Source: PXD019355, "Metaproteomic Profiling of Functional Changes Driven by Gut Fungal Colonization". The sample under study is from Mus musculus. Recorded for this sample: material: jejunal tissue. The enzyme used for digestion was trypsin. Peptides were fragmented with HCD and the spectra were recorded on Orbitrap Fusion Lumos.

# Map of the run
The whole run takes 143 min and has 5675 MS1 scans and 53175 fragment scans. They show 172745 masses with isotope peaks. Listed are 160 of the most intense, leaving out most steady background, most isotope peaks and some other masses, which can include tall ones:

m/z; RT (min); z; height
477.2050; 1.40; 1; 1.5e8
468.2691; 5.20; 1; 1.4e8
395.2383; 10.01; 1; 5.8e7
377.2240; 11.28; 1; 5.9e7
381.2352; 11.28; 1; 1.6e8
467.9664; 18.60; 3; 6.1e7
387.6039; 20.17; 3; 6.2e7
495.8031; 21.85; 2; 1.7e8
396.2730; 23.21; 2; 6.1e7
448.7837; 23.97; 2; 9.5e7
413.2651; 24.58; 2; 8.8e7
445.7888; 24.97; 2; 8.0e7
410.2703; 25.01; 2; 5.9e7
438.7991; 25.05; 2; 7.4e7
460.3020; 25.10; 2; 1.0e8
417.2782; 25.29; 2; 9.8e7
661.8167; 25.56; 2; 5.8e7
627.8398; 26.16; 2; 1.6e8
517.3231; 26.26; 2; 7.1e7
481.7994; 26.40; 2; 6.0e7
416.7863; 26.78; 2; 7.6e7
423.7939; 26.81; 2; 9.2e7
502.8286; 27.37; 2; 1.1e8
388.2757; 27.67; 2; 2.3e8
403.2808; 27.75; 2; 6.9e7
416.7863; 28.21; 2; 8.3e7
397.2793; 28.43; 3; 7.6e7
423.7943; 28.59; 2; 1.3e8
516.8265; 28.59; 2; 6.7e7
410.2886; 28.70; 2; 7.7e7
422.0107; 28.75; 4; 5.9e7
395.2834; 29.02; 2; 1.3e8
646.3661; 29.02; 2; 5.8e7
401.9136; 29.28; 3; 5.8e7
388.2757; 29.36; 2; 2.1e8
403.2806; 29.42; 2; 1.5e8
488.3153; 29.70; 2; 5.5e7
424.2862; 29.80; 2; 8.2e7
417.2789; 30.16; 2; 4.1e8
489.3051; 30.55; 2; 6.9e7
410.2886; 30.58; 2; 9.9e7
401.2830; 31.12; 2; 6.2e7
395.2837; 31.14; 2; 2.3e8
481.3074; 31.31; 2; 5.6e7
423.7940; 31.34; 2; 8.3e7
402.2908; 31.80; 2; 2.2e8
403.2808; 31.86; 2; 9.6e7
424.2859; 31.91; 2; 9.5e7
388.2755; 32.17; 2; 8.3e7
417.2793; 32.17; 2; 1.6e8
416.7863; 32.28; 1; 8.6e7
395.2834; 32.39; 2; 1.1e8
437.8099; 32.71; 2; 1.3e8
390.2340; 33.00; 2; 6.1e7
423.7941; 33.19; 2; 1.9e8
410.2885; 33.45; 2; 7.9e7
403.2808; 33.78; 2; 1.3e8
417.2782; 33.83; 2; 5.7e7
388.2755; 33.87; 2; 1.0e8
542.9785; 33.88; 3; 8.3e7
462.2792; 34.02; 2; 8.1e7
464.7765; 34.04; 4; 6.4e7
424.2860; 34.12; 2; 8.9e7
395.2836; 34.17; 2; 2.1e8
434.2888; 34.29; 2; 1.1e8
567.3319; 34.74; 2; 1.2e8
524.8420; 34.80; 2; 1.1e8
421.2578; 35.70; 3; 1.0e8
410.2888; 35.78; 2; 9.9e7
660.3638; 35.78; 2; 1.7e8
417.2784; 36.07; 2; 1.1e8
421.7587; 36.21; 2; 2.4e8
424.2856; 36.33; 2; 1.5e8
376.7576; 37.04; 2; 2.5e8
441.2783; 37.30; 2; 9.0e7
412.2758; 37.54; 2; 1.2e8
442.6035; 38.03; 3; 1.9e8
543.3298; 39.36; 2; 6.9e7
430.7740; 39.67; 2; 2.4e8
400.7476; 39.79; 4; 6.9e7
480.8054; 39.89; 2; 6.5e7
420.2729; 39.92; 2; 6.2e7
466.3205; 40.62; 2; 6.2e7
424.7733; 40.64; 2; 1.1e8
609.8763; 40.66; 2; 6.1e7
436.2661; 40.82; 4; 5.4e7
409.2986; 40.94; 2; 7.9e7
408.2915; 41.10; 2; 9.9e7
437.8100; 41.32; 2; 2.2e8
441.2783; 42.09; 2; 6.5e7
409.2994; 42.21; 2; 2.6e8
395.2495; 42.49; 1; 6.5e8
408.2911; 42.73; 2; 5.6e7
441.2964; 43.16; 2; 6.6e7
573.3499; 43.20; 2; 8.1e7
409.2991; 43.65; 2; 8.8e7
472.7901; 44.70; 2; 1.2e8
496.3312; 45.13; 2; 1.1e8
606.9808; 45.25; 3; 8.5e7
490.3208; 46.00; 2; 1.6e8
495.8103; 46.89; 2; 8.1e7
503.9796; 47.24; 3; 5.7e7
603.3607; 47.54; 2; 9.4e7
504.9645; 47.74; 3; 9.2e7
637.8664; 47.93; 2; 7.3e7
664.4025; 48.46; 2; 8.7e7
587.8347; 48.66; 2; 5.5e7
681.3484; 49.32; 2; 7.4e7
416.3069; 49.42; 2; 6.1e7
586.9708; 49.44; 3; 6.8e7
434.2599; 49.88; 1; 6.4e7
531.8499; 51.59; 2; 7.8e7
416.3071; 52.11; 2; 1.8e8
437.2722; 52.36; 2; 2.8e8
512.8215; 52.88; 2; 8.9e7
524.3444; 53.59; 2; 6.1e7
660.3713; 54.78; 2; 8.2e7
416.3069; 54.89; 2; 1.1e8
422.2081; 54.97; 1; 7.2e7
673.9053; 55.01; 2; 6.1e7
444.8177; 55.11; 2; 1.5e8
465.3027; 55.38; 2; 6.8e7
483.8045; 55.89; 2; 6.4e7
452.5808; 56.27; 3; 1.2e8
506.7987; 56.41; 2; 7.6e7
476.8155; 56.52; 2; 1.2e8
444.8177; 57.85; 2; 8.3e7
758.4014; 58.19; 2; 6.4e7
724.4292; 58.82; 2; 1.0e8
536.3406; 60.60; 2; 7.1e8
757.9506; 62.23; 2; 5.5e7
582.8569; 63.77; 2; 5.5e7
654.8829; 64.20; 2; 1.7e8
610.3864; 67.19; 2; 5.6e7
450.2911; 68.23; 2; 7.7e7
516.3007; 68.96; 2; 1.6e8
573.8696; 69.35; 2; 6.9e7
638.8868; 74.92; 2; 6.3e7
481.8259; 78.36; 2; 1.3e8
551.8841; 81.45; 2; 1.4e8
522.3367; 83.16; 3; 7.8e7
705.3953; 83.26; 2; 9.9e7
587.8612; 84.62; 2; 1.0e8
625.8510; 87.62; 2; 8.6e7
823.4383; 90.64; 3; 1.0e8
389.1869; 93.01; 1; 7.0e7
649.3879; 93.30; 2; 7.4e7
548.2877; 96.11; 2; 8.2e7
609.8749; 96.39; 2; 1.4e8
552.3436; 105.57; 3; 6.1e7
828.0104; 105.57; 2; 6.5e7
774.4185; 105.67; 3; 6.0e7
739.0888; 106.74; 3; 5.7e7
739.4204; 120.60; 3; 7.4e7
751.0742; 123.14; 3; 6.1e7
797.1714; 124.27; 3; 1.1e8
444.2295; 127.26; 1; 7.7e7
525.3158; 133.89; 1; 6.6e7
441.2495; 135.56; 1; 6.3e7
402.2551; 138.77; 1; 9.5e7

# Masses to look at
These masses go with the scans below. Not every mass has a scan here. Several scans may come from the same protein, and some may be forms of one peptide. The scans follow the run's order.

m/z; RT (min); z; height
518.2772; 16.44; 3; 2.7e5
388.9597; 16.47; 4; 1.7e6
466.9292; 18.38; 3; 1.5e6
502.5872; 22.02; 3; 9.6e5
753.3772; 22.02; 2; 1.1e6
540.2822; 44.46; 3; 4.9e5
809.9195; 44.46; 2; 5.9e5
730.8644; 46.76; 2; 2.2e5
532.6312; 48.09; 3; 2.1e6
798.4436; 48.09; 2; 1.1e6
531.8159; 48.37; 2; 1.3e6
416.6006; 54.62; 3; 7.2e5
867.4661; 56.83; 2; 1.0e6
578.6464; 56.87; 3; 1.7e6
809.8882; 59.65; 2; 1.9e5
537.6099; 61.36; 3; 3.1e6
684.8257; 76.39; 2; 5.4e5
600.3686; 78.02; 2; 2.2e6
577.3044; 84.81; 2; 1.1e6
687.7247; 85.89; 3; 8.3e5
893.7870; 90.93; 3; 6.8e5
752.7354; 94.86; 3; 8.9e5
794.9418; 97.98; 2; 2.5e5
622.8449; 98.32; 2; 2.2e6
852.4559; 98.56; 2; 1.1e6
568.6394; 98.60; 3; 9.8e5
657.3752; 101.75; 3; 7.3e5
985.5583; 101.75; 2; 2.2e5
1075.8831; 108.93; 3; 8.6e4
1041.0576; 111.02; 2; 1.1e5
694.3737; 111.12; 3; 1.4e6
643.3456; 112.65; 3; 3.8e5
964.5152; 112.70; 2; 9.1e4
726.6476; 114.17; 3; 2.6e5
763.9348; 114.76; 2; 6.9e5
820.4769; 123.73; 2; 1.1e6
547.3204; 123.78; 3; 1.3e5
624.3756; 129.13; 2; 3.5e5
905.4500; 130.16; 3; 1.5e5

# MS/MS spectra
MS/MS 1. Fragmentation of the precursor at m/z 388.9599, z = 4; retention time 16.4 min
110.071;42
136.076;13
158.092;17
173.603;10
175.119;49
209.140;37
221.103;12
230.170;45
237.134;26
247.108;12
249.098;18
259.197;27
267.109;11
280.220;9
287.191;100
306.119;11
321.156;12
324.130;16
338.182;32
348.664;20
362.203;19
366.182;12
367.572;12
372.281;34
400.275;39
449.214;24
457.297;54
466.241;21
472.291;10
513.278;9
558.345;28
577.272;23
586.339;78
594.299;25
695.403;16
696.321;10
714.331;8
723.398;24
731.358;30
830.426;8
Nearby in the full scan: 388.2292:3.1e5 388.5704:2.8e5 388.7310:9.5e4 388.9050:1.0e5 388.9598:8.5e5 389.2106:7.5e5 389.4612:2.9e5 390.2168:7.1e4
Possible identities:
1) [TMT6plex]-GLGEHVHQQYR: 0.99
From: Sucrase-isomaltase, intestinal (Mgam, A0A571BF69)
Annotated peaks: immonium H = 110.071, immonium Y = 136.076, y1-17 = 158.092, y1 = 175.119, int. HV-28 = 209.140, intact tag = 230.170, int. HV = 237.134, int. EH-18 = 249.098, a1 = 259.197, int. EH = 267.109, b1 = 287.191, int. GEH-18 = 306.119, y2-17 = 321.156, int. GEH = 324.130, y2 = 338.182, b5^2+ = 362.203, y5^2+ = 366.182, a2 = 372.281, b2 = 400.275, y3-17 = 449.214, b3 = 457.297, y3 = 466.241, a4 = 558.345, b4 = 586.339, y4 = 594.299, a5 = 695.403, y5-17 = 714.331, b5 = 723.398, y5 = 731.358, y6 = 830.426

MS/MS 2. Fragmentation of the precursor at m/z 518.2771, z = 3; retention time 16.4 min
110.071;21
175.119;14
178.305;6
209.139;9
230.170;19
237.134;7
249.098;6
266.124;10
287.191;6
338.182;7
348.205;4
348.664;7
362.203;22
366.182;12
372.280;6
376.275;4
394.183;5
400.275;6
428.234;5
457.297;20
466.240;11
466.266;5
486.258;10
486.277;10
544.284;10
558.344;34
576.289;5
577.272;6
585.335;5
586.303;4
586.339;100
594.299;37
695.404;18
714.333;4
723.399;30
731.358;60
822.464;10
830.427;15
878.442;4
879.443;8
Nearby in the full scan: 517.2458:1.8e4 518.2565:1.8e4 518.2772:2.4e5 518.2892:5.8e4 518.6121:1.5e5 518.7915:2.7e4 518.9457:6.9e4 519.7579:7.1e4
Same neutral mass as scan 1, in a different charge state and at about the same time. Recurring here: scan 1's b5^2+, y1, y2, y3, y4, y5, y5^2+ and y6.
Possible identities:
1) [TMT6plex]-GLGEHVHQQYR: 0.99
From: Sucrase-isomaltase, intestinal (Mgam, A0A571BF69)
Annotated peaks: immonium H = 110.071, y1 = 175.119, int. HV-28 = 209.139, intact tag = 230.170, int. HV = 237.134, int. HQ = 266.124, b1 = 287.191, y2 = 338.182, b5^2+ = 362.203, y5^2+ = 366.182, a2 = 372.280, int. HQQ = 394.183, b2 = 400.275, b3 = 457.297, y3 = 466.240, a4 = 558.344, y4-18 = 576.289, y9^2+ = 577.272, b4 = 586.339, y4 = 594.299, a5 = 695.404, y5-17 = 714.333, b5 = 723.399, y5 = 731.358, b6 = 822.464, y6 = 830.427

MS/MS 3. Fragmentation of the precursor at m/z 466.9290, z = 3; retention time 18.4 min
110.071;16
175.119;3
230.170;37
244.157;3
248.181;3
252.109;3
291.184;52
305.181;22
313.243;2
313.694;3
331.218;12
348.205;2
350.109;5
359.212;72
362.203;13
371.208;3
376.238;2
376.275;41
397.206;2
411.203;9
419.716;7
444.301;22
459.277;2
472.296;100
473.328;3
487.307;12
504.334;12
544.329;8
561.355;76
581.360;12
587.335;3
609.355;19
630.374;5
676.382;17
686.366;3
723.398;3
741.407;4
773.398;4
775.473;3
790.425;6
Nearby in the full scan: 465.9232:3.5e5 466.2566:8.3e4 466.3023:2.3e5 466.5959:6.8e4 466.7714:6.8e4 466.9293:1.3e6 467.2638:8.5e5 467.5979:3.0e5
Possible identities:
1) [TMT6plex]-ELHNN[Deamidated]GQK[TMT6plex]: 0.99
From: Sucrase-isomaltase, intestinal (Mgam, A0A571BF69)
Annotated peaks: immonium H = 110.071, intact tag = 230.170, y2-17^2+ = 244.157, int. HN = 252.109, b3^2+ = 305.181, a1 = 331.218, b1 = 359.212, b4^2+ = 362.203, y1 = 376.275, b5-17^2+ = 411.203, b5^2+ = 419.716, a2 = 444.301, b2 = 472.296, y2-17 = 487.307, y2 = 504.334, y3-17 = 544.329, y3 = 561.355, a3 = 581.360, b3 = 609.355, y4 = 676.382, b4 = 723.398, y5-17 = 773.398, y5 = 790.425

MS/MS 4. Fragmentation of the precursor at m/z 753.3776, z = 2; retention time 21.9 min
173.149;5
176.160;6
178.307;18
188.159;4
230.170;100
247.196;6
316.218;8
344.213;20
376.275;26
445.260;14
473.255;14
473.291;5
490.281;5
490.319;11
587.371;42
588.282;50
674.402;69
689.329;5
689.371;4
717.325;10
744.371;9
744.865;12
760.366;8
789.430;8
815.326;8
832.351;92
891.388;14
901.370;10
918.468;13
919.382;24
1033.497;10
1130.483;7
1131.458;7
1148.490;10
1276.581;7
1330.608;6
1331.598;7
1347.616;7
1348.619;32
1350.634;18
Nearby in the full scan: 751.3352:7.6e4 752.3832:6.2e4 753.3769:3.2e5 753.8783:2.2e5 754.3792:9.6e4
Possible identities:
1) [TMT6plex]-NEDEDSPNK[TMT6plex]: 0.99
From: Large ribosomal subunit protein eL31 (Rpl31, P62900)
Annotated peaks: intact tag = 230.170, a1 = 316.218, b1 = 344.213, y1 = 376.275, a2 = 445.260, b2 = 473.255, y2-17 = 473.291, y2 = 490.319, y3 = 587.371, b3 = 588.282, y4 = 674.402, a4 = 689.329, b4 = 717.325, p-18^2+ = 744.371, p-17^2+ = 744.865, y5 = 789.430, b5-17 = 815.326, b5 = 832.351, a6 = 891.388, b6-18 = 901.370, y6 = 918.468, b6 = 919.382, y7 = 1033.497, b8 = 1130.483

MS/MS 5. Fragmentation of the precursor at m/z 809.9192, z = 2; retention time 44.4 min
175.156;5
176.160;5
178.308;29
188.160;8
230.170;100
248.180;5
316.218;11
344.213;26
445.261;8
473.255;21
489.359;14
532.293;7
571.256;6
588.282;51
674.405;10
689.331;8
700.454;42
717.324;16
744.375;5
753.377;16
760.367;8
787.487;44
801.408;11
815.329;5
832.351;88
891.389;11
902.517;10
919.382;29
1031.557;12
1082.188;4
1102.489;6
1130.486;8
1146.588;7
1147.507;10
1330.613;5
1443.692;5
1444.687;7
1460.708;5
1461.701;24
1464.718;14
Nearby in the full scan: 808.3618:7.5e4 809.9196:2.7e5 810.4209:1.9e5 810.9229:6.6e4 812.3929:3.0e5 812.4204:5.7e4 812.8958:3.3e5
Compared with scan 4, the neutral mass is about 113.08 Da heavier. The peaks in common include scan 4's b1, b2, b3, b4, b5, b6 and b8. Shifted by that mass: scan 4's y1 to 489.359 (y2 here), y3 to 700.454 (y4 here), y4 to 787.487 (y5 here), y5 to 902.517 (y6 here), y6 to 1031.557 (y7 here).
Possible identities:
1) [TMT6plex]-NEDEDSPNK[TMT6plex]L: 0.99
From: Large ribosomal subunit protein eL31 (Rpl31, P62900)
Annotated peaks: intact tag = 230.170, a1 = 316.218, b1 = 344.213, a2 = 445.261, b2 = 473.255, y2 = 489.359, b3-17 = 571.256, b3 = 588.282, a4 = 689.331, y4 = 700.454, b4 = 717.324, b9^2+ = 744.375, y5 = 787.487, p-17^2+ = 801.408, b5-17 = 815.329, b5 = 832.351, a6 = 891.389, y6 = 902.517, b6 = 919.382, y7 = 1031.557, a8 = 1102.489, b8 = 1130.486, y8 = 1146.588

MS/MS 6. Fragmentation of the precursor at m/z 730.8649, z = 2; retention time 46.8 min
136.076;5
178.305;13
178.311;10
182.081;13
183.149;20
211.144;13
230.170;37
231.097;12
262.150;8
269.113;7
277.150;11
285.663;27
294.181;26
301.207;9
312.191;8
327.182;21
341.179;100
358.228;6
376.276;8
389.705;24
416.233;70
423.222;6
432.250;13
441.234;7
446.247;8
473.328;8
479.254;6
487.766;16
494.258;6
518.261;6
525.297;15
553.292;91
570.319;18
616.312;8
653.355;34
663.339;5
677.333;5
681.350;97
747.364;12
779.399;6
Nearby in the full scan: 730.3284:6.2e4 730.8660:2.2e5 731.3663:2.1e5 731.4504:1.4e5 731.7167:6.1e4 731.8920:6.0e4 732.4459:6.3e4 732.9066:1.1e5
Possible identities:
1) [TMT6plex]-ADHQPLTEASY: 0.99
From: Small ribosomal subunit protein uS2 (Rpsa, P14206)
Annotated peaks: immonium Y = 136.076, y1 = 182.081, int. PL-28 = 183.149, int. PL = 211.144, intact tag = 230.170, int. TE = 231.097, y2 = 269.113, int. PLT-18 = 294.181, b1 = 301.207, int. PLT = 312.191, b5^2+ = 389.705, b2 = 416.233, int. PLTE = 441.234, b6^2+ = 446.247, b7-18^2+ = 487.766, a3 = 525.297, b3 = 553.292, a4 = 653.355, b4-18 = 663.339, b4 = 681.350

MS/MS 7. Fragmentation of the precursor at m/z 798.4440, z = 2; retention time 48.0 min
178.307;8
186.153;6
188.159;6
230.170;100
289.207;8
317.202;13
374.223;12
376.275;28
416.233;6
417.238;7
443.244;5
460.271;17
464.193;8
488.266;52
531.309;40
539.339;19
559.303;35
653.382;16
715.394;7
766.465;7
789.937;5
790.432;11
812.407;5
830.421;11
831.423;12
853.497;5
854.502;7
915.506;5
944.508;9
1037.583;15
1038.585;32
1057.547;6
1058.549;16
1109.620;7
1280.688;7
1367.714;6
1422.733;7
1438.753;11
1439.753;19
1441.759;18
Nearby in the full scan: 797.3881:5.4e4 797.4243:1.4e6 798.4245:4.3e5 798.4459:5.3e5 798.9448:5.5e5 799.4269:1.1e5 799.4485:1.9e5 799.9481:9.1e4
Possible identities:
1) [TMT6plex]-SGNAPSSLNYK[TMT6plex]: 0.99
From: Sucrase-isomaltase, intestinal (Mgam, A0A571BF69)
Annotated peaks: intact tag = 230.170, a1 = 289.207, b1 = 317.202, b2 = 374.223, y1 = 376.275, a3 = 460.271, b3 = 488.266, a4 = 531.309, y2 = 539.339, b4 = 559.303, y3 = 653.382, y4 = 766.465, p-17^2+ = 789.937, b7-18 = 812.407, b7 = 830.421, y5 = 853.497, y7 = 1037.583, b9 = 1057.547

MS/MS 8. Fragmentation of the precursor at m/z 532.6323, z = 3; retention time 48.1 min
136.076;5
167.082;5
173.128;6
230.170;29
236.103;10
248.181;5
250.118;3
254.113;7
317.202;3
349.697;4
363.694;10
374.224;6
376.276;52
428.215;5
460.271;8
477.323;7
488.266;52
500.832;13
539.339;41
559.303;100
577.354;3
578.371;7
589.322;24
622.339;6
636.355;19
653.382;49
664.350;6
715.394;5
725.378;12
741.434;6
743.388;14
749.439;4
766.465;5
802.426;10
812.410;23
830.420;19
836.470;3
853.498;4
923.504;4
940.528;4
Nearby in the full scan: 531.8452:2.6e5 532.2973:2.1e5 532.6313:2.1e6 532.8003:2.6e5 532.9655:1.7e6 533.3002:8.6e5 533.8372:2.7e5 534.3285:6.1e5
Same neutral mass as scan 7, at another charge and at about the same time. Shared peaks include scan 7's b3, b4, b7, y1, y2, y3, y4 and y5.
Possible identities:
1) [TMT6plex]-SGNAPSSLNYK[TMT6plex]: 0.99
From: Sucrase-isomaltase, intestinal (Mgam, A0A571BF69)
Annotated peaks: immonium Y = 136.076, intact tag = 230.170, b1 = 317.202, b2 = 374.224, y1 = 376.276, a3 = 460.271, b3 = 488.266, y2 = 539.339, b4 = 559.303, y3-17 = 636.355, y3 = 653.382, a6 = 715.394, b6-18 = 725.378, b6 = 743.388, y4-17 = 749.439, y4 = 766.465, a7 = 802.426, b7-18 = 812.410, b7 = 830.420, y5-17 = 836.470, y5 = 853.498, y6-17 = 923.504, y6 = 940.528

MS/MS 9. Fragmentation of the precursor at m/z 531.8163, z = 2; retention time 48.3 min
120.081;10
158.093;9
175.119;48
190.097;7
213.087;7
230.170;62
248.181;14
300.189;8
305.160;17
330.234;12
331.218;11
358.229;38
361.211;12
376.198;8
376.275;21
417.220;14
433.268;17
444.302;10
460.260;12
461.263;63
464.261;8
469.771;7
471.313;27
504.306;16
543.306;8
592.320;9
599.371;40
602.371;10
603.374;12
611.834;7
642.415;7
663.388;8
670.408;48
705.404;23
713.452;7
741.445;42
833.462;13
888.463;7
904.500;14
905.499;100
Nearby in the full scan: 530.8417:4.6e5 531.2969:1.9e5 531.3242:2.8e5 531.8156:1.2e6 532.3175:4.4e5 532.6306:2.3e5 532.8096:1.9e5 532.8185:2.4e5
Possible identities:
1) [TMT6plex]-QIQAAFR: 0.99
From: Small ribosomal subunit protein uS2 (Rpsa, P14206)
Annotated peaks: immonium F = 120.081, y1-17 = 158.093, y1 = 175.119, intact tag = 230.170, y2-17 = 305.160, a1 = 330.234, b1 = 358.229, y3-17 = 376.198, y4 = 464.261, b2 = 471.313, y5 = 592.320, b3 = 599.371, a4 = 642.415, b4 = 670.408, y6 = 705.404, a5 = 713.452, b5 = 741.445

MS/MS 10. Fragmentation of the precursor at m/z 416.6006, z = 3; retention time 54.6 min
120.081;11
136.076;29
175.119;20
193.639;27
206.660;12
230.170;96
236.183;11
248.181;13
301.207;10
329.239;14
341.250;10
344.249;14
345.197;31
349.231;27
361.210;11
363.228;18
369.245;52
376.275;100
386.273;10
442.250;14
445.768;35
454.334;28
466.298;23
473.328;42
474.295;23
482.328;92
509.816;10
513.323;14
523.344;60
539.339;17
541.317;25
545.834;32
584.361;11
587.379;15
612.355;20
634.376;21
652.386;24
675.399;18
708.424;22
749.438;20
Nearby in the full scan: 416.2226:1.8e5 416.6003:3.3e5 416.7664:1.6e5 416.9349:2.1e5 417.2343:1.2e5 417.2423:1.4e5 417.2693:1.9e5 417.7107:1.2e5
Possible identities:
1) K[TMT6plex]VGFNPK[TMT6plex]: 0.45
2) [TMT6plex]-KVGFNPK[TMT6plex]: 0.20
3) [TMT6plex]-VGIPEFK[TMT6plex]: 0.10
From: Eukaryotic peptide chain release factor GTP-binding subunit ERF3A (Gspt1, Q8R050), if the peptide is right
Annotated peaks, assuming the first: immonium F = 120.081, intact tag = 230.170, y1 = 376.275, y6^2+ = 445.768, y2 = 473.328, y3 = 587.379

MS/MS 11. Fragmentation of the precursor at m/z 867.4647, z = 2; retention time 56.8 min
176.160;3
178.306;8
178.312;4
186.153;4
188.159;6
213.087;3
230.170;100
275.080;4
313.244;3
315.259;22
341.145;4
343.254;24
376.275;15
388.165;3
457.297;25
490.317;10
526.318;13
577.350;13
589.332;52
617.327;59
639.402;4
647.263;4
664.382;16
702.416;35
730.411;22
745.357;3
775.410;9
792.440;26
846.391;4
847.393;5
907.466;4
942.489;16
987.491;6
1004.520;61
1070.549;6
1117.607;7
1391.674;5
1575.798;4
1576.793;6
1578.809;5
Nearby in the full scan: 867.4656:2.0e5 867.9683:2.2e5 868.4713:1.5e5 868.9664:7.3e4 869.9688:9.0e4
Possible identities:
1) [TMT6plex]-INC[Carbamidomethyl]IPDQSSNK[TMT6plex]: 0.99
From: Sucrase-isomaltase, intestinal (Mgam, A0A571BF69)
Annotated peaks: int. PD = 213.087, intact tag = 230.170, int. NC[Carbamidomethyl] = 275.080, a1 = 315.259, int. PDQ = 341.145, b1 = 343.254, y1 = 376.275, int. NC[Carbamidomethyl]I = 388.165, b2 = 457.297, y2 = 490.317, y3 = 577.350, a3 = 589.332, b3 = 617.327, y4 = 664.382, a4 = 702.416, b4 = 730.411, y5-17 = 775.410, y5 = 792.440, y6 = 907.466, b6 = 942.489, y7-17 = 987.491, y7 = 1004.520, b7 = 1070.549, y8 = 1117.607, y10 = 1391.674

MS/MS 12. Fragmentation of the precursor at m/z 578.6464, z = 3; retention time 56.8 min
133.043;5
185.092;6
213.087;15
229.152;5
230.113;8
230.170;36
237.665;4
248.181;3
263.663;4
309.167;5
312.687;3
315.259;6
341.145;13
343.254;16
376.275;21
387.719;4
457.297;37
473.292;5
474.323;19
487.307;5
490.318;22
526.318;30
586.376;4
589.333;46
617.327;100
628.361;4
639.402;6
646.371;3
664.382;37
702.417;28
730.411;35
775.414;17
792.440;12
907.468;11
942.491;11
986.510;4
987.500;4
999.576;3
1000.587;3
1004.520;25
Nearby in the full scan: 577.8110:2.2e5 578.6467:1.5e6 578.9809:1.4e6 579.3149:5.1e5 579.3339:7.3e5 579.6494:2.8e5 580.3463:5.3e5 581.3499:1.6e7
Same neutral mass as scan 11, at another charge and at about the same time. The peaks in common include scan 11's b4, b6, y1, y2, y4, y5, y6 and y7.
Possible identities:
1) [TMT6plex]-INC[Carbamidomethyl]IPDQSSNK[TMT6plex]: 0.99
From: Sucrase-isomaltase, intestinal (Mgam, A0A571BF69)
Annotated peaks: immonium C(cam) = 133.043, int. PD-28 = 185.092, int. PD = 213.087, intact tag = 230.170, a1 = 315.259, int. PDQ = 341.145, b1 = 343.254, y1 = 376.275, y5-18^2+ = 387.719, b2 = 457.297, y2-17 = 473.292, y2 = 490.318, a3 = 589.333, b3 = 617.327, y4-18 = 646.371, y4 = 664.382, a4 = 702.417, b4 = 730.411, y5-17 = 775.414, y5 = 792.440, y6 = 907.468, b6 = 942.491, y7-18 = 986.510, y7-17 = 987.500, y7 = 1004.520

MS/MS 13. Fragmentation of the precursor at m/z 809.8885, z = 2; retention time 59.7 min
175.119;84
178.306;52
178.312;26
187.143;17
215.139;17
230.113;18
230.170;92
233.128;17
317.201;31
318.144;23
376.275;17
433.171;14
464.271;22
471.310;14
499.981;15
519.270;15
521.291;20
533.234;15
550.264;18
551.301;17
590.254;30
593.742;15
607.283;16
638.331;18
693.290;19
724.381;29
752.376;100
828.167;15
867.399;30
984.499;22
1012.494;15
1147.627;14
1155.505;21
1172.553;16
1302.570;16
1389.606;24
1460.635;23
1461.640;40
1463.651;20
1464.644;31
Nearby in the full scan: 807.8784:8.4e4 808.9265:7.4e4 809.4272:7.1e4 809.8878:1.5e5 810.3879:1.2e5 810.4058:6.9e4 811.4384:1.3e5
Possible identities:
1) [TMT6plex]-SFSSNPYGPYDR: 0.99
From: Sucrase-isomaltase, intestinal (Mgam, A0A571BF69)
Annotated peaks: y1 = 175.119, intact tag = 230.170, b1 = 317.201, int. PYG = 318.144, int. GPYD = 433.171, b2 = 464.271, y4-17 = 533.234, y4 = 550.264, b3 = 551.301, y5-17 = 590.254, y5 = 607.283, b4 = 638.331, int. PYGPYD = 693.290, a5 = 724.381, b5 = 752.376, y7 = 867.399, a7 = 984.499, b7 = 1012.494, y10 = 1155.505, y11 = 1302.570

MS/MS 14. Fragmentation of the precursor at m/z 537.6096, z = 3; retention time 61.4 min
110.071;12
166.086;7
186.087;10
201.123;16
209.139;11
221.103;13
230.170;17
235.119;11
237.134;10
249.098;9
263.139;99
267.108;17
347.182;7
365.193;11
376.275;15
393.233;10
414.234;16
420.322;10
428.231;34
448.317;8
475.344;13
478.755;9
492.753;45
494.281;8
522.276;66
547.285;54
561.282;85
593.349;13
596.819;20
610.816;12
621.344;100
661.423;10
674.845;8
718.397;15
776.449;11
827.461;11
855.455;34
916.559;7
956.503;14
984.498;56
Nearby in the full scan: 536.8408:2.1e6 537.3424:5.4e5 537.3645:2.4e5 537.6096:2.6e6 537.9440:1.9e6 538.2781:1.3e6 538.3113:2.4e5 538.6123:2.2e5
Possible identities:
1) [TMT6plex]-YEVPHEHVQPF: 0.99
From: Sucrase-isomaltase, intestinal (Mgam, A0A571BF69)
Annotated peaks: immonium H = 110.071, y1 = 166.086, int. HV-28 = 209.139, intact tag = 230.170, int. PH = 235.119, int. HV = 237.134, int. HE-18 = 249.098, y2 = 263.139, int. HE = 267.108, int. HVQ = 365.193, b1 = 393.233, b5^2+ = 428.231, b6^2+ = 492.753, a2 = 494.281, b2 = 522.276, b7^2+ = 561.282, a3 = 593.349, b8^2+ = 610.816, b3 = 621.344, b9^2+ = 674.845, b4 = 718.397, a5 = 827.461, b5 = 855.455, a6 = 956.503, b6 = 984.498

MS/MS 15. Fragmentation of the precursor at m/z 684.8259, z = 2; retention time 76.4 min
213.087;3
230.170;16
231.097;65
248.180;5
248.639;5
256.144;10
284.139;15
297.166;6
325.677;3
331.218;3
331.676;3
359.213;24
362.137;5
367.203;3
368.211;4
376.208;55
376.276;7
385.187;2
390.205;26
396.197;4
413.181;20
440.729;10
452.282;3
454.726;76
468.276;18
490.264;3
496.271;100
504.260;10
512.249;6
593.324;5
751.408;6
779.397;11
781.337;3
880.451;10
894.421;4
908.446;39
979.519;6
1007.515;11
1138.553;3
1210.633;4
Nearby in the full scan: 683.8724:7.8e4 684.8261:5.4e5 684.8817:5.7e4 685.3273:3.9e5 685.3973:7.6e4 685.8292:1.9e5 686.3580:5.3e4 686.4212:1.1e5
Possible identities:
1) [TMT6plex]-EHPWEVMPD: 0.99
From: Small ribosomal subunit protein uS2 (Rpsa, P14206)
Annotated peaks: y2-18 = 213.087, intact tag = 230.170, y2 = 231.097, int. PW-28 = 256.144, int. PW = 284.139, a1 = 331.218, b1 = 359.213, y3 = 362.137, b4^2+ = 390.205, int. PWE = 413.181, b5^2+ = 454.726, a2 = 468.276, b2 = 496.271, b6^2+ = 504.260, int. PWEV = 512.249, b3 = 593.324, a4 = 751.408, b4 = 779.397, a5 = 880.451, b5 = 908.446, a6 = 979.519, b6 = 1007.515, b7 = 1138.553

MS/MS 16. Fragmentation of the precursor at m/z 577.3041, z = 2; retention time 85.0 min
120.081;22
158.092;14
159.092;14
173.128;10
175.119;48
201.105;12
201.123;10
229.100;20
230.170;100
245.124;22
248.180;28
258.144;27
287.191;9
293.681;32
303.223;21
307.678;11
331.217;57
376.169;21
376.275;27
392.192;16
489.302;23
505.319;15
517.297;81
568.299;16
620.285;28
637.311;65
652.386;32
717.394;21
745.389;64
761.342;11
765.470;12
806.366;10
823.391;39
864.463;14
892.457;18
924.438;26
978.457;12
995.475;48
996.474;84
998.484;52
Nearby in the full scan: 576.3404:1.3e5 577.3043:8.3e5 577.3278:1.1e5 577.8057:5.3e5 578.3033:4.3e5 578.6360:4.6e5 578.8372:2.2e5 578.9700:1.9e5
Possible identities:
1) [TMT6plex]-TWPMFSR: 0.99
From: Sucrase-isomaltase, intestinal (Mgam, A0A571BF69)
Annotated peaks: immonium F = 120.081, y1-17 = 158.092, immonium W = 159.092, y1 = 175.119, int. PM-28 = 201.105, int. PM = 229.100, intact tag = 230.170, y2-17 = 245.124, a1 = 303.223, b1 = 331.217, int. PMF = 376.169, y3-17 = 392.192, a2 = 489.302, b2 = 517.297, p-18^2+ = 568.299, y5-17 = 620.285, y5 = 637.311, a4 = 717.394, b4 = 745.389, y6-17 = 806.366, y6 = 823.391, a5 = 864.463, b5 = 892.457

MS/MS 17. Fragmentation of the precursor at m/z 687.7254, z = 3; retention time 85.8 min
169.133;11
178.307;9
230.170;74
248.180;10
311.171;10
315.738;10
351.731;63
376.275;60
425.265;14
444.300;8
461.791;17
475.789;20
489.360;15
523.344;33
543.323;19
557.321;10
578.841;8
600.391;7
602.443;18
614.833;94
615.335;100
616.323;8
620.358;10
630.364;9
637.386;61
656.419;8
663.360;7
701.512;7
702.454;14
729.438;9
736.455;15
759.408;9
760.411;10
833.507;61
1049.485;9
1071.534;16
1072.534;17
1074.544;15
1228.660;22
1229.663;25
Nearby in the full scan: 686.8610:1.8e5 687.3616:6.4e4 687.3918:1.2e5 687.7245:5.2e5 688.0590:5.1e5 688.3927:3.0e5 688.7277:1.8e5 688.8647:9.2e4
Possible identities:
1) [TMT6plex]-K[TMT6plex]DFTYDPVNFK[TMT6plex]: 0.99
From: Sucrase-isomaltase, intestinal (Mgam, A0A571BF69)
Annotated peaks: intact tag = 230.170, int. PVN = 311.171, b2^2+ = 351.731, y1 = 376.275, b3^2+ = 425.265, b4^2+ = 475.789, y2 = 523.344, b5^2+ = 557.321, b6^2+ = 614.833, b6^2+ M+1 = 615.335, y3-17 = 620.358, y3 = 637.386, b7^2+ = 663.360, b2 = 702.454, y4 = 736.455, y5 = 833.507, b6 = 1228.660, b6 M+1 = 1229.663

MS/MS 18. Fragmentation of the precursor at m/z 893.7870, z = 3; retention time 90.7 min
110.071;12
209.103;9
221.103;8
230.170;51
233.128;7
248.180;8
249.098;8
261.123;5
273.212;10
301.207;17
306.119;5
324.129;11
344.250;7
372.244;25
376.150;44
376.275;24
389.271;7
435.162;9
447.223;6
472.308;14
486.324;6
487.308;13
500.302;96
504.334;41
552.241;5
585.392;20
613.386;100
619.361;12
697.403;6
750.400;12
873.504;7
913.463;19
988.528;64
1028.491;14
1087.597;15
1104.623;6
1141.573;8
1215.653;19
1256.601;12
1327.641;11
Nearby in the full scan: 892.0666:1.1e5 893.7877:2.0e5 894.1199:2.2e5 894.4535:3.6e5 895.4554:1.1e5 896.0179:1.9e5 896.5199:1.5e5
Possible identities:
1) [TMT6plex]-AAQLPYDVQHADIDYMDQK[TMT6plex]: 0.99
From: Sucrase-isomaltase, intestinal (Mgam, A0A571BF69)
Annotated peaks: immonium H = 110.071, int. HA = 209.103, intact tag = 230.170, int. PY-28 = 233.128, int. PY = 261.123, a1 = 273.212, b1 = 301.207, int. HAD = 324.129, a2 = 344.250, b2 = 372.244, int. PYD = 376.150, y1 = 376.275, a3 = 472.308, y2-18 = 486.324, y2-17 = 487.308, b3 = 500.302, y2 = 504.334, a4 = 585.392, b4 = 613.386, y3 = 619.361, y4 = 750.400, b6 = 873.504, y5 = 913.463, b7 = 988.528, y6 = 1028.491, b8 = 1087.597, y7 = 1141.573, b9 = 1215.653, y8 = 1256.601, y9 = 1327.641

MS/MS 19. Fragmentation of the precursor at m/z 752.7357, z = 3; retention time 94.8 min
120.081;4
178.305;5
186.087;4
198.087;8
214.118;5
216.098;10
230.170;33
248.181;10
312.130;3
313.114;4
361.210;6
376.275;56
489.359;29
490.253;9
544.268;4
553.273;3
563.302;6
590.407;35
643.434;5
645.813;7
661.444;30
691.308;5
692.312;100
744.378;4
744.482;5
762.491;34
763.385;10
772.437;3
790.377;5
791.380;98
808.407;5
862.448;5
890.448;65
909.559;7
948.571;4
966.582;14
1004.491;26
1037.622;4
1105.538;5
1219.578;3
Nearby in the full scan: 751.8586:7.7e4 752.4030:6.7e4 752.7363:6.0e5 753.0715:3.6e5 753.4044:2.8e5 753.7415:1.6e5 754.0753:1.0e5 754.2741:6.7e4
Possible identities:
1) [TMT6plex]-MESDVVNTNAGFTATLK[TMT6plex]: 0.99
From: Sucrase-isomaltase, intestinal (Mgam, A0A571BF69)
Annotated peaks: immonium F = 120.081, int. NA = 186.087, int. NT-18 = 198.087, int. VN = 214.118, int. NT = 216.098, intact tag = 230.170, b1 = 361.210, y1 = 376.275, y2 = 489.359, b2 = 490.253, y3 = 590.407, y4-18 = 643.434, y4 = 661.444, b4 = 692.312, y5-18 = 744.482, y5 = 762.491, a5 = 763.385, b5 = 791.380, a6 = 862.448, b6 = 890.448, y6 = 909.559, y7-18 = 948.571, y7 = 966.582, b7 = 1004.491, y8 = 1037.622, b8 = 1105.538, b9 = 1219.578

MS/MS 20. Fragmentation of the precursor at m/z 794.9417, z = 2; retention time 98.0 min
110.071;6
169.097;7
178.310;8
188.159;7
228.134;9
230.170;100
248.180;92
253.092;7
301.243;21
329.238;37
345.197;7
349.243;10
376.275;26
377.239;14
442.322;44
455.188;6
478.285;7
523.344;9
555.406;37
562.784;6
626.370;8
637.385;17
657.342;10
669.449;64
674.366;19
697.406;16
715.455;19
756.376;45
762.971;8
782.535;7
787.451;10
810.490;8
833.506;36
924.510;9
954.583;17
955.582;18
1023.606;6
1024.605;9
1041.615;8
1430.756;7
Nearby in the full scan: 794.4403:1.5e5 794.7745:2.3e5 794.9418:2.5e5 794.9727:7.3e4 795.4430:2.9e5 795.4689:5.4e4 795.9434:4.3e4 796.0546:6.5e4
Compared with scan 17, the neutral mass is about 472.29 Da lighter. Recurring here: that scan's y1, y2, y3 and y5. Shifted by that mass: scan 17's b6 to 756.376 (b4 here).
Possible identities:
1) [TMT6plex]-FTYDPVNFK[TMT6plex]: 0.99
From: Sucrase-isomaltase, intestinal (Mgam, A0A571BF69)
Annotated peaks: intact tag = 230.170, a1 = 349.243, y1 = 376.275, b1 = 377.239, b2 = 478.285, y2 = 523.344, y3 = 637.385, b4 = 756.376, y5 = 833.506

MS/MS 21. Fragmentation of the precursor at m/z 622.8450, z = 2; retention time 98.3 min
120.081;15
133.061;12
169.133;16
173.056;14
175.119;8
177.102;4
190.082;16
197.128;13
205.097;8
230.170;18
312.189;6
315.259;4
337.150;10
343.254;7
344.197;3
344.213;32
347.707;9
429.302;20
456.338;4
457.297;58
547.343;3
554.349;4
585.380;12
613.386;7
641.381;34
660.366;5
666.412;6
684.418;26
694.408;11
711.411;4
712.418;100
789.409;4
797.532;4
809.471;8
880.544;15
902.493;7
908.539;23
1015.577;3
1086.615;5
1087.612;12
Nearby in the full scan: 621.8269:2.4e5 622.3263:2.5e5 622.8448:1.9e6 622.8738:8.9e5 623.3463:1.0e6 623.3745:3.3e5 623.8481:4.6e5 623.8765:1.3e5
Possible identities:
1) [TMT6plex]-NLPSAPVFGN: 0.99
From: Sucrase-isomaltase, intestinal (Mgam, A0A571BF69)
Annotated peaks: immonium F = 120.081, y1 = 133.061, int. PV-28 = 169.133, y2-17 = 173.056, int. FG-28 = 177.102, y2 = 190.082, int. PV = 197.128, int. FG = 205.097, intact tag = 230.170, y3 = 337.150, int. PVF = 344.197, b1 = 344.213, a2 = 429.302, b2 = 457.297, b3 = 554.349, a4 = 613.386, b4 = 641.381, a5 = 684.418, b5-18 = 694.408, b5 = 712.418, b6 = 809.471, a7 = 880.544, b7 = 908.539

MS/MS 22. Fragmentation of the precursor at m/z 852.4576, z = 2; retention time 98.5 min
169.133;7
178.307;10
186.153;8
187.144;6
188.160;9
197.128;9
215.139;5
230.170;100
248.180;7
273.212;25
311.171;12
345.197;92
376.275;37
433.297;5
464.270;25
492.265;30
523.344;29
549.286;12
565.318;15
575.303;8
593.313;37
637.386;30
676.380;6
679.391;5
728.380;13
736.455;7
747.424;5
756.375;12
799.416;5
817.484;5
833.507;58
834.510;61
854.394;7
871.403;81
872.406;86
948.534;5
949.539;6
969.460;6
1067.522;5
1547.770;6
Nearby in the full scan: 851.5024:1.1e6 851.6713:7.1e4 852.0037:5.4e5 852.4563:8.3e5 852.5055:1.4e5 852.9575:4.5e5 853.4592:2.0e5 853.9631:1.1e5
Against scan 20, the neutral mass is about 115.03 Da heavier. Recurring here: scan 20's y1, y2, y3 and y5. Moved by the same mass: scan 20's b1 to 492.265 (b2 here), b2 to 593.313 (b3 here), b4 to 871.403 (b5 here).
Possible identities:
1) [TMT6plex]-DFTYDPVNFK[TMT6plex]: 0.99
From: Sucrase-isomaltase, intestinal (Mgam, A0A571BF69)
Annotated peaks: int. PV-28 = 169.133, int. PV = 197.128, intact tag = 230.170, int. PVN = 311.171, b1 = 345.197, y1 = 376.275, a2 = 464.270, b2 = 492.265, y2 = 523.344, a3 = 565.318, b3-18 = 575.303, b3 = 593.313, y3 = 637.386, a4 = 728.380, y4 = 736.455, b4 = 756.375, y5 = 833.507, y5 M+1 = 834.510, b5 = 871.403, b5 M+1 = 872.406, y6 = 948.534, b7 = 1067.522

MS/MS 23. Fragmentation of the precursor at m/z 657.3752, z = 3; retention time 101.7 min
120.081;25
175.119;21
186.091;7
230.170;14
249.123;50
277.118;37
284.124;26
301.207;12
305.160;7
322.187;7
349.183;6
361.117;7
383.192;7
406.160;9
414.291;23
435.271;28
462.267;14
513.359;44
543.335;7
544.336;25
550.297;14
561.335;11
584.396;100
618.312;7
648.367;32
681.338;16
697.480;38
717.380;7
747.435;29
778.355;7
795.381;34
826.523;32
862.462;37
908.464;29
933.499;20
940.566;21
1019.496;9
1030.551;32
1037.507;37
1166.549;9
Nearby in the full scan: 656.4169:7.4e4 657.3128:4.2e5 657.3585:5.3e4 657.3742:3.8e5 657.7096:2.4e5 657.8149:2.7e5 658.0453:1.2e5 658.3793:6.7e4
Possible identities:
1) [TMT6plex]-AIVAIENPADVSVISSR: 0.99
From: Small ribosomal subunit protein uS2 (Rpsa, P14206)
Annotated peaks: y1 = 175.119, intact tag = 230.170, int. PAD = 284.124, b1 = 301.207, y3 = 349.183, int. PADV = 383.192, b2 = 414.291, y4 = 462.267, b3 = 513.359, y5 = 561.335, b4 = 584.396, y6 = 648.367, b5 = 697.480, y7 = 747.435, b6 = 826.523, y8 = 862.462, y9 = 933.499, b7 = 940.566, y10 = 1030.551

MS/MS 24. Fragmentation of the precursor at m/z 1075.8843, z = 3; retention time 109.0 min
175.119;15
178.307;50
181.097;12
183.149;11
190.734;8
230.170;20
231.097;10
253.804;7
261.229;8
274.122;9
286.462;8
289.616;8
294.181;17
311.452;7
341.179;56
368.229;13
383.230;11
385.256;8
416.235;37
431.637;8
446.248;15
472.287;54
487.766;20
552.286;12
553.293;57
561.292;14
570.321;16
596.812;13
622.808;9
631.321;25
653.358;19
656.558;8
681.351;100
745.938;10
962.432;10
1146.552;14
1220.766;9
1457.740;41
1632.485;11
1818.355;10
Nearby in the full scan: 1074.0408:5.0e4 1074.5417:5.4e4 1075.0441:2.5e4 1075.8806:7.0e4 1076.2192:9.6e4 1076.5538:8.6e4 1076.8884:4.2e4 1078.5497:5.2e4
Against scan 6, this peptide measures about 1764.92 Da heavier. Recurring here: that scan's b2, b3, b4 and b6^2+.
Possible identities:
1) [TMT6plex]-ADHQPLTEASYVNLPTIALC[Carbamidomethyl]NTDSPLR: 0.90
From: Small ribosomal subunit protein uS2 (Rpsa, P14206)
Annotated peaks: y1 = 175.119, intact tag = 230.170, int. TE = 231.097, int. LC[Carbamidomethyl] = 274.122, b4^2+ = 341.179, y3-17 = 368.229, int. PTIA = 383.230, y3 = 385.256, b2 = 416.235, b6^2+ = 446.248, y4 = 472.287, b7-18^2+ = 487.766, b8-18^2+ = 552.286, b3 = 553.293, b8^2+ = 561.292, b9^2+ = 596.812, b10-18^2+ = 631.321, a4 = 653.358, b4 = 681.351, y8 = 962.432, y10 = 1146.552, y13 = 1457.740

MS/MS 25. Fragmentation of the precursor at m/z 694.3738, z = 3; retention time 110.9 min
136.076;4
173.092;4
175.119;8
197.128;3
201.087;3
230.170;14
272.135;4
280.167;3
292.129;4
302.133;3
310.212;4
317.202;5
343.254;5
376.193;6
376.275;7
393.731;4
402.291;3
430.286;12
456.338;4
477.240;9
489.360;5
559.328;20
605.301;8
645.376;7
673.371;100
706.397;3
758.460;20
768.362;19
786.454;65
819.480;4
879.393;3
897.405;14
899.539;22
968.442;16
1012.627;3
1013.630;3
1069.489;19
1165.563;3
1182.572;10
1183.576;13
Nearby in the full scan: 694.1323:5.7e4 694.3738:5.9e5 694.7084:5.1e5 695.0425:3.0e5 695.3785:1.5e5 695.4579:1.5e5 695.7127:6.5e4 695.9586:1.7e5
Possible identities:
1) [TMT6plex]-SIENILLTAEYQTSNR: 0.99
From: Sucrase-isomaltase, intestinal (Mgam, A0A571BF69)
Annotated peaks: immonium Y = 136.076, int. TA = 173.092, y1 = 175.119, int. AE = 201.087, intact tag = 230.170, y2-17 = 272.135, int. YQ = 292.129, int. TAE = 302.133, b1 = 317.202, y3 = 376.193, a2 = 402.291, b2 = 430.286, y4 = 477.240, b3 = 559.328, y5 = 605.301, a4 = 645.376, b4 = 673.371, a5 = 758.460, y6 = 768.362, b5 = 786.454, y7-18 = 879.393, y7 = 897.405, b6 = 899.539, y8 = 968.442, b7 = 1012.627, b7 M+1 = 1013.630, y9 = 1069.489, y10 = 1182.572, y10 M+1 = 1183.576

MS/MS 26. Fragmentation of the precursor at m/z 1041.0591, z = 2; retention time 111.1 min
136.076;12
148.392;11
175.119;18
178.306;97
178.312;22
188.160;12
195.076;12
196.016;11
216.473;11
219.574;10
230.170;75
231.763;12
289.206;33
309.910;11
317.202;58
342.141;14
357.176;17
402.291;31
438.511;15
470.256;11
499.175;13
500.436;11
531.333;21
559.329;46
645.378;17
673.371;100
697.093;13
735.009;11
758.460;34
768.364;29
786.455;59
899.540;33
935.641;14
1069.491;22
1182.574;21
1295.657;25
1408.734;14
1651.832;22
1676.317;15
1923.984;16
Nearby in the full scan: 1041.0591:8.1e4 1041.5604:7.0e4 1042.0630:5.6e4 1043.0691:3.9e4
The same neutral mass as scan 25, in a different charge state and at about the same time. Shared peaks include that scan's b3, b4, b5, b6, y1, y6, y9 and y10.
Possible identities:
1) [TMT6plex]-SIENILLTAEYQTSNR: 0.99
From: Sucrase-isomaltase, intestinal (Mgam, A0A571BF69)
Annotated peaks: immonium Y = 136.076, y1 = 175.119, intact tag = 230.170, a1 = 289.206, b1 = 317.202, int. IEN = 357.176, a2 = 402.291, a3 = 531.333, b3 = 559.329, a4 = 645.378, b4 = 673.371, a5 = 758.460, y6 = 768.364, b5 = 786.455, b6 = 899.540, y9 = 1069.491, y10 = 1182.574, y11 = 1295.657, y12 = 1408.734, y14 = 1651.832

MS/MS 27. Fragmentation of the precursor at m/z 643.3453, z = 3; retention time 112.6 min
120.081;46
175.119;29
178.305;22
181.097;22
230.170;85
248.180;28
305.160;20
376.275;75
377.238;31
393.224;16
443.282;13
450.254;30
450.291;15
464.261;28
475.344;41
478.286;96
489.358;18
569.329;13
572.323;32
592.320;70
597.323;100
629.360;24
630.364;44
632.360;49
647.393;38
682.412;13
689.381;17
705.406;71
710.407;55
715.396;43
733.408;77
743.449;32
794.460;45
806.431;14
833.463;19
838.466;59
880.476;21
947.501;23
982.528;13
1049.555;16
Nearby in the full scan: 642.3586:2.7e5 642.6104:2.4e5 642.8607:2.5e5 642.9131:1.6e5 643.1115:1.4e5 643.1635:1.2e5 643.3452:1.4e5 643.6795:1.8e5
Compared with scan 9, this peptide measures about 865.40 Da heavier. Shared peaks include scan 9's y1, y4, y5 and y6.
Possible identities:
1) [TMT6plex]-FTPGTFTNQIQAAFR: 0.99
From: Small ribosomal subunit protein uS2 (Rpsa, P14206)
Annotated peaks: immonium F = 120.081, y1 = 175.119, intact tag = 230.170, y2-17 = 305.160, b1 = 377.238, y3 = 393.224, a2 = 450.291, y4 = 464.261, b2 = 478.286, y5 = 592.320, b4 = 632.360, y6 = 705.406, b5-18 = 715.396, b5 = 733.408, y7 = 833.463, b6 = 880.476, y8 = 947.501
Another precursor seems to contribute: [TMT6plex]-GYFIQPTVFGDVK[TMT6plex], charge 3, m/z 643.70; its peaks: y1 = 376.275, b2 = 450.254, y2 = 475.344, b3 = 597.323, y4 = 647.393, b4 = 710.407, y5 = 794.460, b5 = 838.466

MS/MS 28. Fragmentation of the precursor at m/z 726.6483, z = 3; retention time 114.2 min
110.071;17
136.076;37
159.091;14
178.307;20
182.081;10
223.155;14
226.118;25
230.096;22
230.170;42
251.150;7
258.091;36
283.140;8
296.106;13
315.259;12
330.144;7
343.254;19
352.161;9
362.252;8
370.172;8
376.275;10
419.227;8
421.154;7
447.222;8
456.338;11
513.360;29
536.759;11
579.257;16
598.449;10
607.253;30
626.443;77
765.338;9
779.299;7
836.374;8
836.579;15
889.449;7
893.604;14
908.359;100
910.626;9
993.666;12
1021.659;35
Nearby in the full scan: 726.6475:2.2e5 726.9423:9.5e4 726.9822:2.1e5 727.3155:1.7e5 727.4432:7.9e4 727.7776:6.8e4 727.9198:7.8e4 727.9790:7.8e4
Possible identities:
1) [TMT6plex]-GC[Carbamidomethyl]C[Carbamidomethyl]WDPQGSISVPC[Carbamidomethyl]YY: 0.45
From: Sucrase-isomaltase, intestinal (Mgam, A0A571BF69), if the peptide is right
Annotated peaks: immonium Y = 136.076, immonium W = 159.091, y1 = 182.081, intact tag = 230.170, int. PQG = 283.140, int. PQGS = 370.172, a2 = 419.227, int. PC[Carbamidomethyl]Y = 421.154, b2 = 447.222, a3 = 579.257, b3 = 607.253, b5 = 908.359

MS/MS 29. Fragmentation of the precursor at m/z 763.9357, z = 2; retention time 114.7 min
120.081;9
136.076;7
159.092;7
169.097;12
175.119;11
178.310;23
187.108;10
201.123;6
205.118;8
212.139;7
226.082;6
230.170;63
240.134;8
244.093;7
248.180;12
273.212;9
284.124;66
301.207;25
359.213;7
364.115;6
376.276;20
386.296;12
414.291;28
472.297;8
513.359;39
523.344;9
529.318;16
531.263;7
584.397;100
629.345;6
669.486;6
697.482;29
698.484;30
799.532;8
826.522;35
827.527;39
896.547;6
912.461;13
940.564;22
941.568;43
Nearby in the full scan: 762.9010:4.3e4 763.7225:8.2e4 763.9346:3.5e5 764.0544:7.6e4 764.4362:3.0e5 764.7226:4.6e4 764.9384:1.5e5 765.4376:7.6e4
Against scan 23, this peptide measures about 443.25 Da lighter. Recurring here: that scan's b1, b2, b3, b4, b5, b6 and b7. Moved by the same mass: scan 23's y6 to 205.118 (y2 here).
Possible identities:
1) [TMT6plex]-AIVAIENPADVSV: 0.99
From: Small ribosomal subunit protein uS2 (Rpsa, P14206)
Annotated peaks: int. PA = 169.097, y2-18 = 187.108, y2 = 205.118, int. EN-18 = 226.082, intact tag = 230.170, int. EN = 244.093, a1 = 273.212, int. PAD = 284.124, b1 = 301.207, a2 = 386.296, b2 = 414.291, b3 = 513.359, b4 = 584.397, a5 = 669.486, b5 = 697.482, b6 = 826.522, b7 = 940.564

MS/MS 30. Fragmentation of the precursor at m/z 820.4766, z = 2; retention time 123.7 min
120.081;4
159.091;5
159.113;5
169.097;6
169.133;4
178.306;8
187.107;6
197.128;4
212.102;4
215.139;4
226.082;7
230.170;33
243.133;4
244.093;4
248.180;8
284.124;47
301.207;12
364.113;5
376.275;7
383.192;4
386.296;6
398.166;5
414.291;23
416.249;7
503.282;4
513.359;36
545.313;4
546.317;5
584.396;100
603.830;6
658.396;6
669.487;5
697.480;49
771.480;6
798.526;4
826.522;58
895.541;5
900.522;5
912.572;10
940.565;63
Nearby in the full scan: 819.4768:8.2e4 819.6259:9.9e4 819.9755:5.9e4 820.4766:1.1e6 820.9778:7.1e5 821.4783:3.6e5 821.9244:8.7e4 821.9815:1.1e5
Compared with scan 29, this peptide measures about 113.08 Da heavier. The peaks in common include that scan's b1, b2, b3, b4, b5, b6 and b7.
Possible identities:
1) [TMT6plex]-AIVAIENPADVSVI: 0.99
From: Small ribosomal subunit protein uS2 (Rpsa, P14206)
Annotated peaks: int. VS-28 = 159.113, int. PA = 169.097, int. VS = 187.107, int. NP = 212.102, int. IE-28 = 215.139, int. EN-18 = 226.082, intact tag = 230.170, int. IE = 243.133, int. EN = 244.093, int. PAD = 284.124, b1 = 301.207, int. PADV = 383.192, a2 = 386.296, int. NPAD = 398.166, b2 = 414.291, b3 = 513.359, b4 = 584.396, a5 = 669.487, b5 = 697.480, a6 = 798.526, b6 = 826.522, a7 = 912.572, b7 = 940.565

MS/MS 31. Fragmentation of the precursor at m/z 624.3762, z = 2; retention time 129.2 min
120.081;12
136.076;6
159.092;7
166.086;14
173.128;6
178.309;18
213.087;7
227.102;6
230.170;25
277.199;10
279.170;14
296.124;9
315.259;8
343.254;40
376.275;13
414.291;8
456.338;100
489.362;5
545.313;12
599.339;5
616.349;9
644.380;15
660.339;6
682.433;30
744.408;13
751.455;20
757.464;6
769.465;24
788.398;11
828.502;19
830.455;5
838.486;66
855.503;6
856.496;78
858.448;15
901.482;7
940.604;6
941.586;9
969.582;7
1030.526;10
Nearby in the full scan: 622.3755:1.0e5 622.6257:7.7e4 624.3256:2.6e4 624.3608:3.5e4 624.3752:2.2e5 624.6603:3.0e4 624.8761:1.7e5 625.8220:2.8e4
Possible identities:
1) [TMT6plex]-ILPESSILF: 0.99
From: Isochorismatase domain-containing protein 2A (Isoc2a, P85094)
Annotated peaks: immonium F = 120.081, y1 = 166.086, int. PE = 227.102, intact tag = 230.170, y2 = 279.170, a1 = 315.259, b1 = 343.254, b2 = 456.338, b4 = 682.433, b5-18 = 751.455, b5 = 769.465, a6 = 828.502, b6-18 = 838.486, b6 = 856.496, a7 = 941.586, b7 = 969.582

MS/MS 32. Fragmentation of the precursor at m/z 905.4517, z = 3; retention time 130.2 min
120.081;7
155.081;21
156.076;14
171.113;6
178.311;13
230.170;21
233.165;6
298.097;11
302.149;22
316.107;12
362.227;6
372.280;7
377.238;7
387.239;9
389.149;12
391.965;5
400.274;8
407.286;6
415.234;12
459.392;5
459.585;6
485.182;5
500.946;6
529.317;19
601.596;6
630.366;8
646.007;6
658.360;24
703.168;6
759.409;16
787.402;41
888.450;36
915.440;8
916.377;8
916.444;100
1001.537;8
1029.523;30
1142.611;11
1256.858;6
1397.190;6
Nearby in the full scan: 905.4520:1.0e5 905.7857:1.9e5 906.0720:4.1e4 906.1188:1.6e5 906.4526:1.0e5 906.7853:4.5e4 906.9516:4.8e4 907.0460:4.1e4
Possible identities:
1) [TMT6plex]-GIEEEEILPGFILC[Carbamidomethyl]DLNNLC[Carbamidomethyl]H: 0.90
From: Eukaryotic peptide chain release factor GTP-binding subunit ERF3A (Gspt1, Q8R050)
Annotated peaks: immonium F = 120.081, int. PG = 155.081, y1 = 156.076, intact tag = 230.170, y2-18 = 298.097, int. PGF = 302.149, y2 = 316.107, a2 = 372.280, int. LC[Carbamidomethyl]D = 389.149, b2 = 400.274, int. LPGF = 415.234, b3 = 529.317, a4 = 630.366, b4 = 658.360, a5 = 759.409, b5 = 787.402, a6 = 888.450, b6 = 916.444, a7 = 1001.537, b7 = 1029.523, b8 = 1142.611

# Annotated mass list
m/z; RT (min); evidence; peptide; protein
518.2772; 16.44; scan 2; [TMT6plex]-GLGEHVHQQYR; Mgam
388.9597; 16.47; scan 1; [TMT6plex]-GLGEHVHQQYR; Mgam
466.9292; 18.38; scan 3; [TMT6plex]-ELHNN[Deamidated]GQK[TMT6plex]; Mgam
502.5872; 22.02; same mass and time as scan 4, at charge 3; [TMT6plex]-NEDEDSPNK[TMT6plex]; Rpl31
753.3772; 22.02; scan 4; [TMT6plex]-NEDEDSPNK[TMT6plex]; Rpl31
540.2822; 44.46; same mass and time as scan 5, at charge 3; [TMT6plex]-NEDEDSPNK[TMT6plex]L; Rpl31
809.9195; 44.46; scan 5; [TMT6plex]-NEDEDSPNK[TMT6plex]L; Rpl31
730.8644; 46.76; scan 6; [TMT6plex]-ADHQPLTEASY; Rpsa
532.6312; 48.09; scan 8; [TMT6plex]-SGNAPSSLNYK[TMT6plex]; Mgam
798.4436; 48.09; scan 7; [TMT6plex]-SGNAPSSLNYK[TMT6plex]; Mgam
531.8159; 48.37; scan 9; [TMT6plex]-QIQAAFR; Rpsa
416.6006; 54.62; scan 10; K[TMT6plex]VGFNPK[TMT6plex] (only a guess); Gspt1, if the peptide is right
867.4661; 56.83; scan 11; [TMT6plex]-INC[Carbamidomethyl]IPDQSSNK[TMT6plex]; Mgam
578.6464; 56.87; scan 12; [TMT6plex]-INC[Carbamidomethyl]IPDQSSNK[TMT6plex]; Mgam
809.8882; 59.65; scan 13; [TMT6plex]-SFSSNPYGPYDR; Mgam
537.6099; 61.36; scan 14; [TMT6plex]-YEVPHEHVQPF; Mgam
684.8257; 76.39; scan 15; [TMT6plex]-EHPWEVMPD; Rpsa
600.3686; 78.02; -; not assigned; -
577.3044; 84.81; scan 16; [TMT6plex]-TWPMFSR; Mgam
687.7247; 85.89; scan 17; [TMT6plex]-K[TMT6plex]DFTYDPVNFK[TMT6plex]; Mgam
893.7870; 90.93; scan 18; [TMT6plex]-AAQLPYDVQHADIDYMDQK[TMT6plex]; Mgam
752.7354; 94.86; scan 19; [TMT6plex]-MESDVVNTNAGFTATLK[TMT6plex]; Mgam
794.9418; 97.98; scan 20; [TMT6plex]-FTYDPVNFK[TMT6plex]; Mgam
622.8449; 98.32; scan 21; [TMT6plex]-NLPSAPVFGN; Mgam
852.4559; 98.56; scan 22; [TMT6plex]-DFTYDPVNFK[TMT6plex]; Mgam
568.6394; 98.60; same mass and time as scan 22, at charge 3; [TMT6plex]-DFTYDPVNFK[TMT6plex]; Mgam
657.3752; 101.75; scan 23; [TMT6plex]-AIVAIENPADVSVISSR; Rpsa
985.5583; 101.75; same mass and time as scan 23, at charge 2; [TMT6plex]-AIVAIENPADVSVISSR; Rpsa
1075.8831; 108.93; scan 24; [TMT6plex]-ADHQPLTEASYVNLPTIALC[Carbamidomethyl]NTDSPLR; Rpsa
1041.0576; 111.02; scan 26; [TMT6plex]-SIENILLTAEYQTSNR; Mgam
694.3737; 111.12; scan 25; [TMT6plex]-SIENILLTAEYQTSNR; Mgam
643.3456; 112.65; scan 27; [TMT6plex]-FTPGTFTNQIQAAFR; Rpsa
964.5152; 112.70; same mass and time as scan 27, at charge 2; [TMT6plex]-FTPGTFTNQIQAAFR; Rpsa
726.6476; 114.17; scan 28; [TMT6plex]-GC[Carbamidomethyl]C[Carbamidomethyl]WDPQGSISVPC[Carbamidomethyl]YY (only a guess); Mgam, if the peptide is right
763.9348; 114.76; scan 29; [TMT6plex]-AIVAIENPADVSV; Rpsa
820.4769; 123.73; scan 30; [TMT6plex]-AIVAIENPADVSVI; Rpsa
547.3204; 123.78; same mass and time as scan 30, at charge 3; [TMT6plex]-AIVAIENPADVSVI; Rpsa
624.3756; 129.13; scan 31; [TMT6plex]-ILPESSILF; Isoc2a
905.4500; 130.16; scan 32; [TMT6plex]-GIEEEEILPGFILC[Carbamidomethyl]DLNNLC[Carbamidomethyl]H; Gspt1

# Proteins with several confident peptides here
- Scans 1, 2, 3, 7, 8, 11, 12, 13, 14, 16, 17, 18, 19, 20, 21, 22, 25 and 26: 14 peptides of Sucrase-isomaltase, intestinal (Mgam, A0A571BF69). These scans cover residues 74-84, 114-156, 169-190, 239-249, 256-262, 376-405, 413-420 and 433-444 of its 3616 residues. Scan 28 may belong here too.
- Scans 4 and 5: 2 peptides of Large ribosomal subunit protein eL31 (Rpl31, P62900). These scans cover residues 93-102 of its 125 residues.
- Scans 6, 9, 15, 23, 24, 27, 29 and 30: 8 peptides of Small ribosomal subunit protein uS2 (Rpsa, P14206). These scans cover residues 64-80, 103-117, 129-155 and 192-200 of its 295 residues.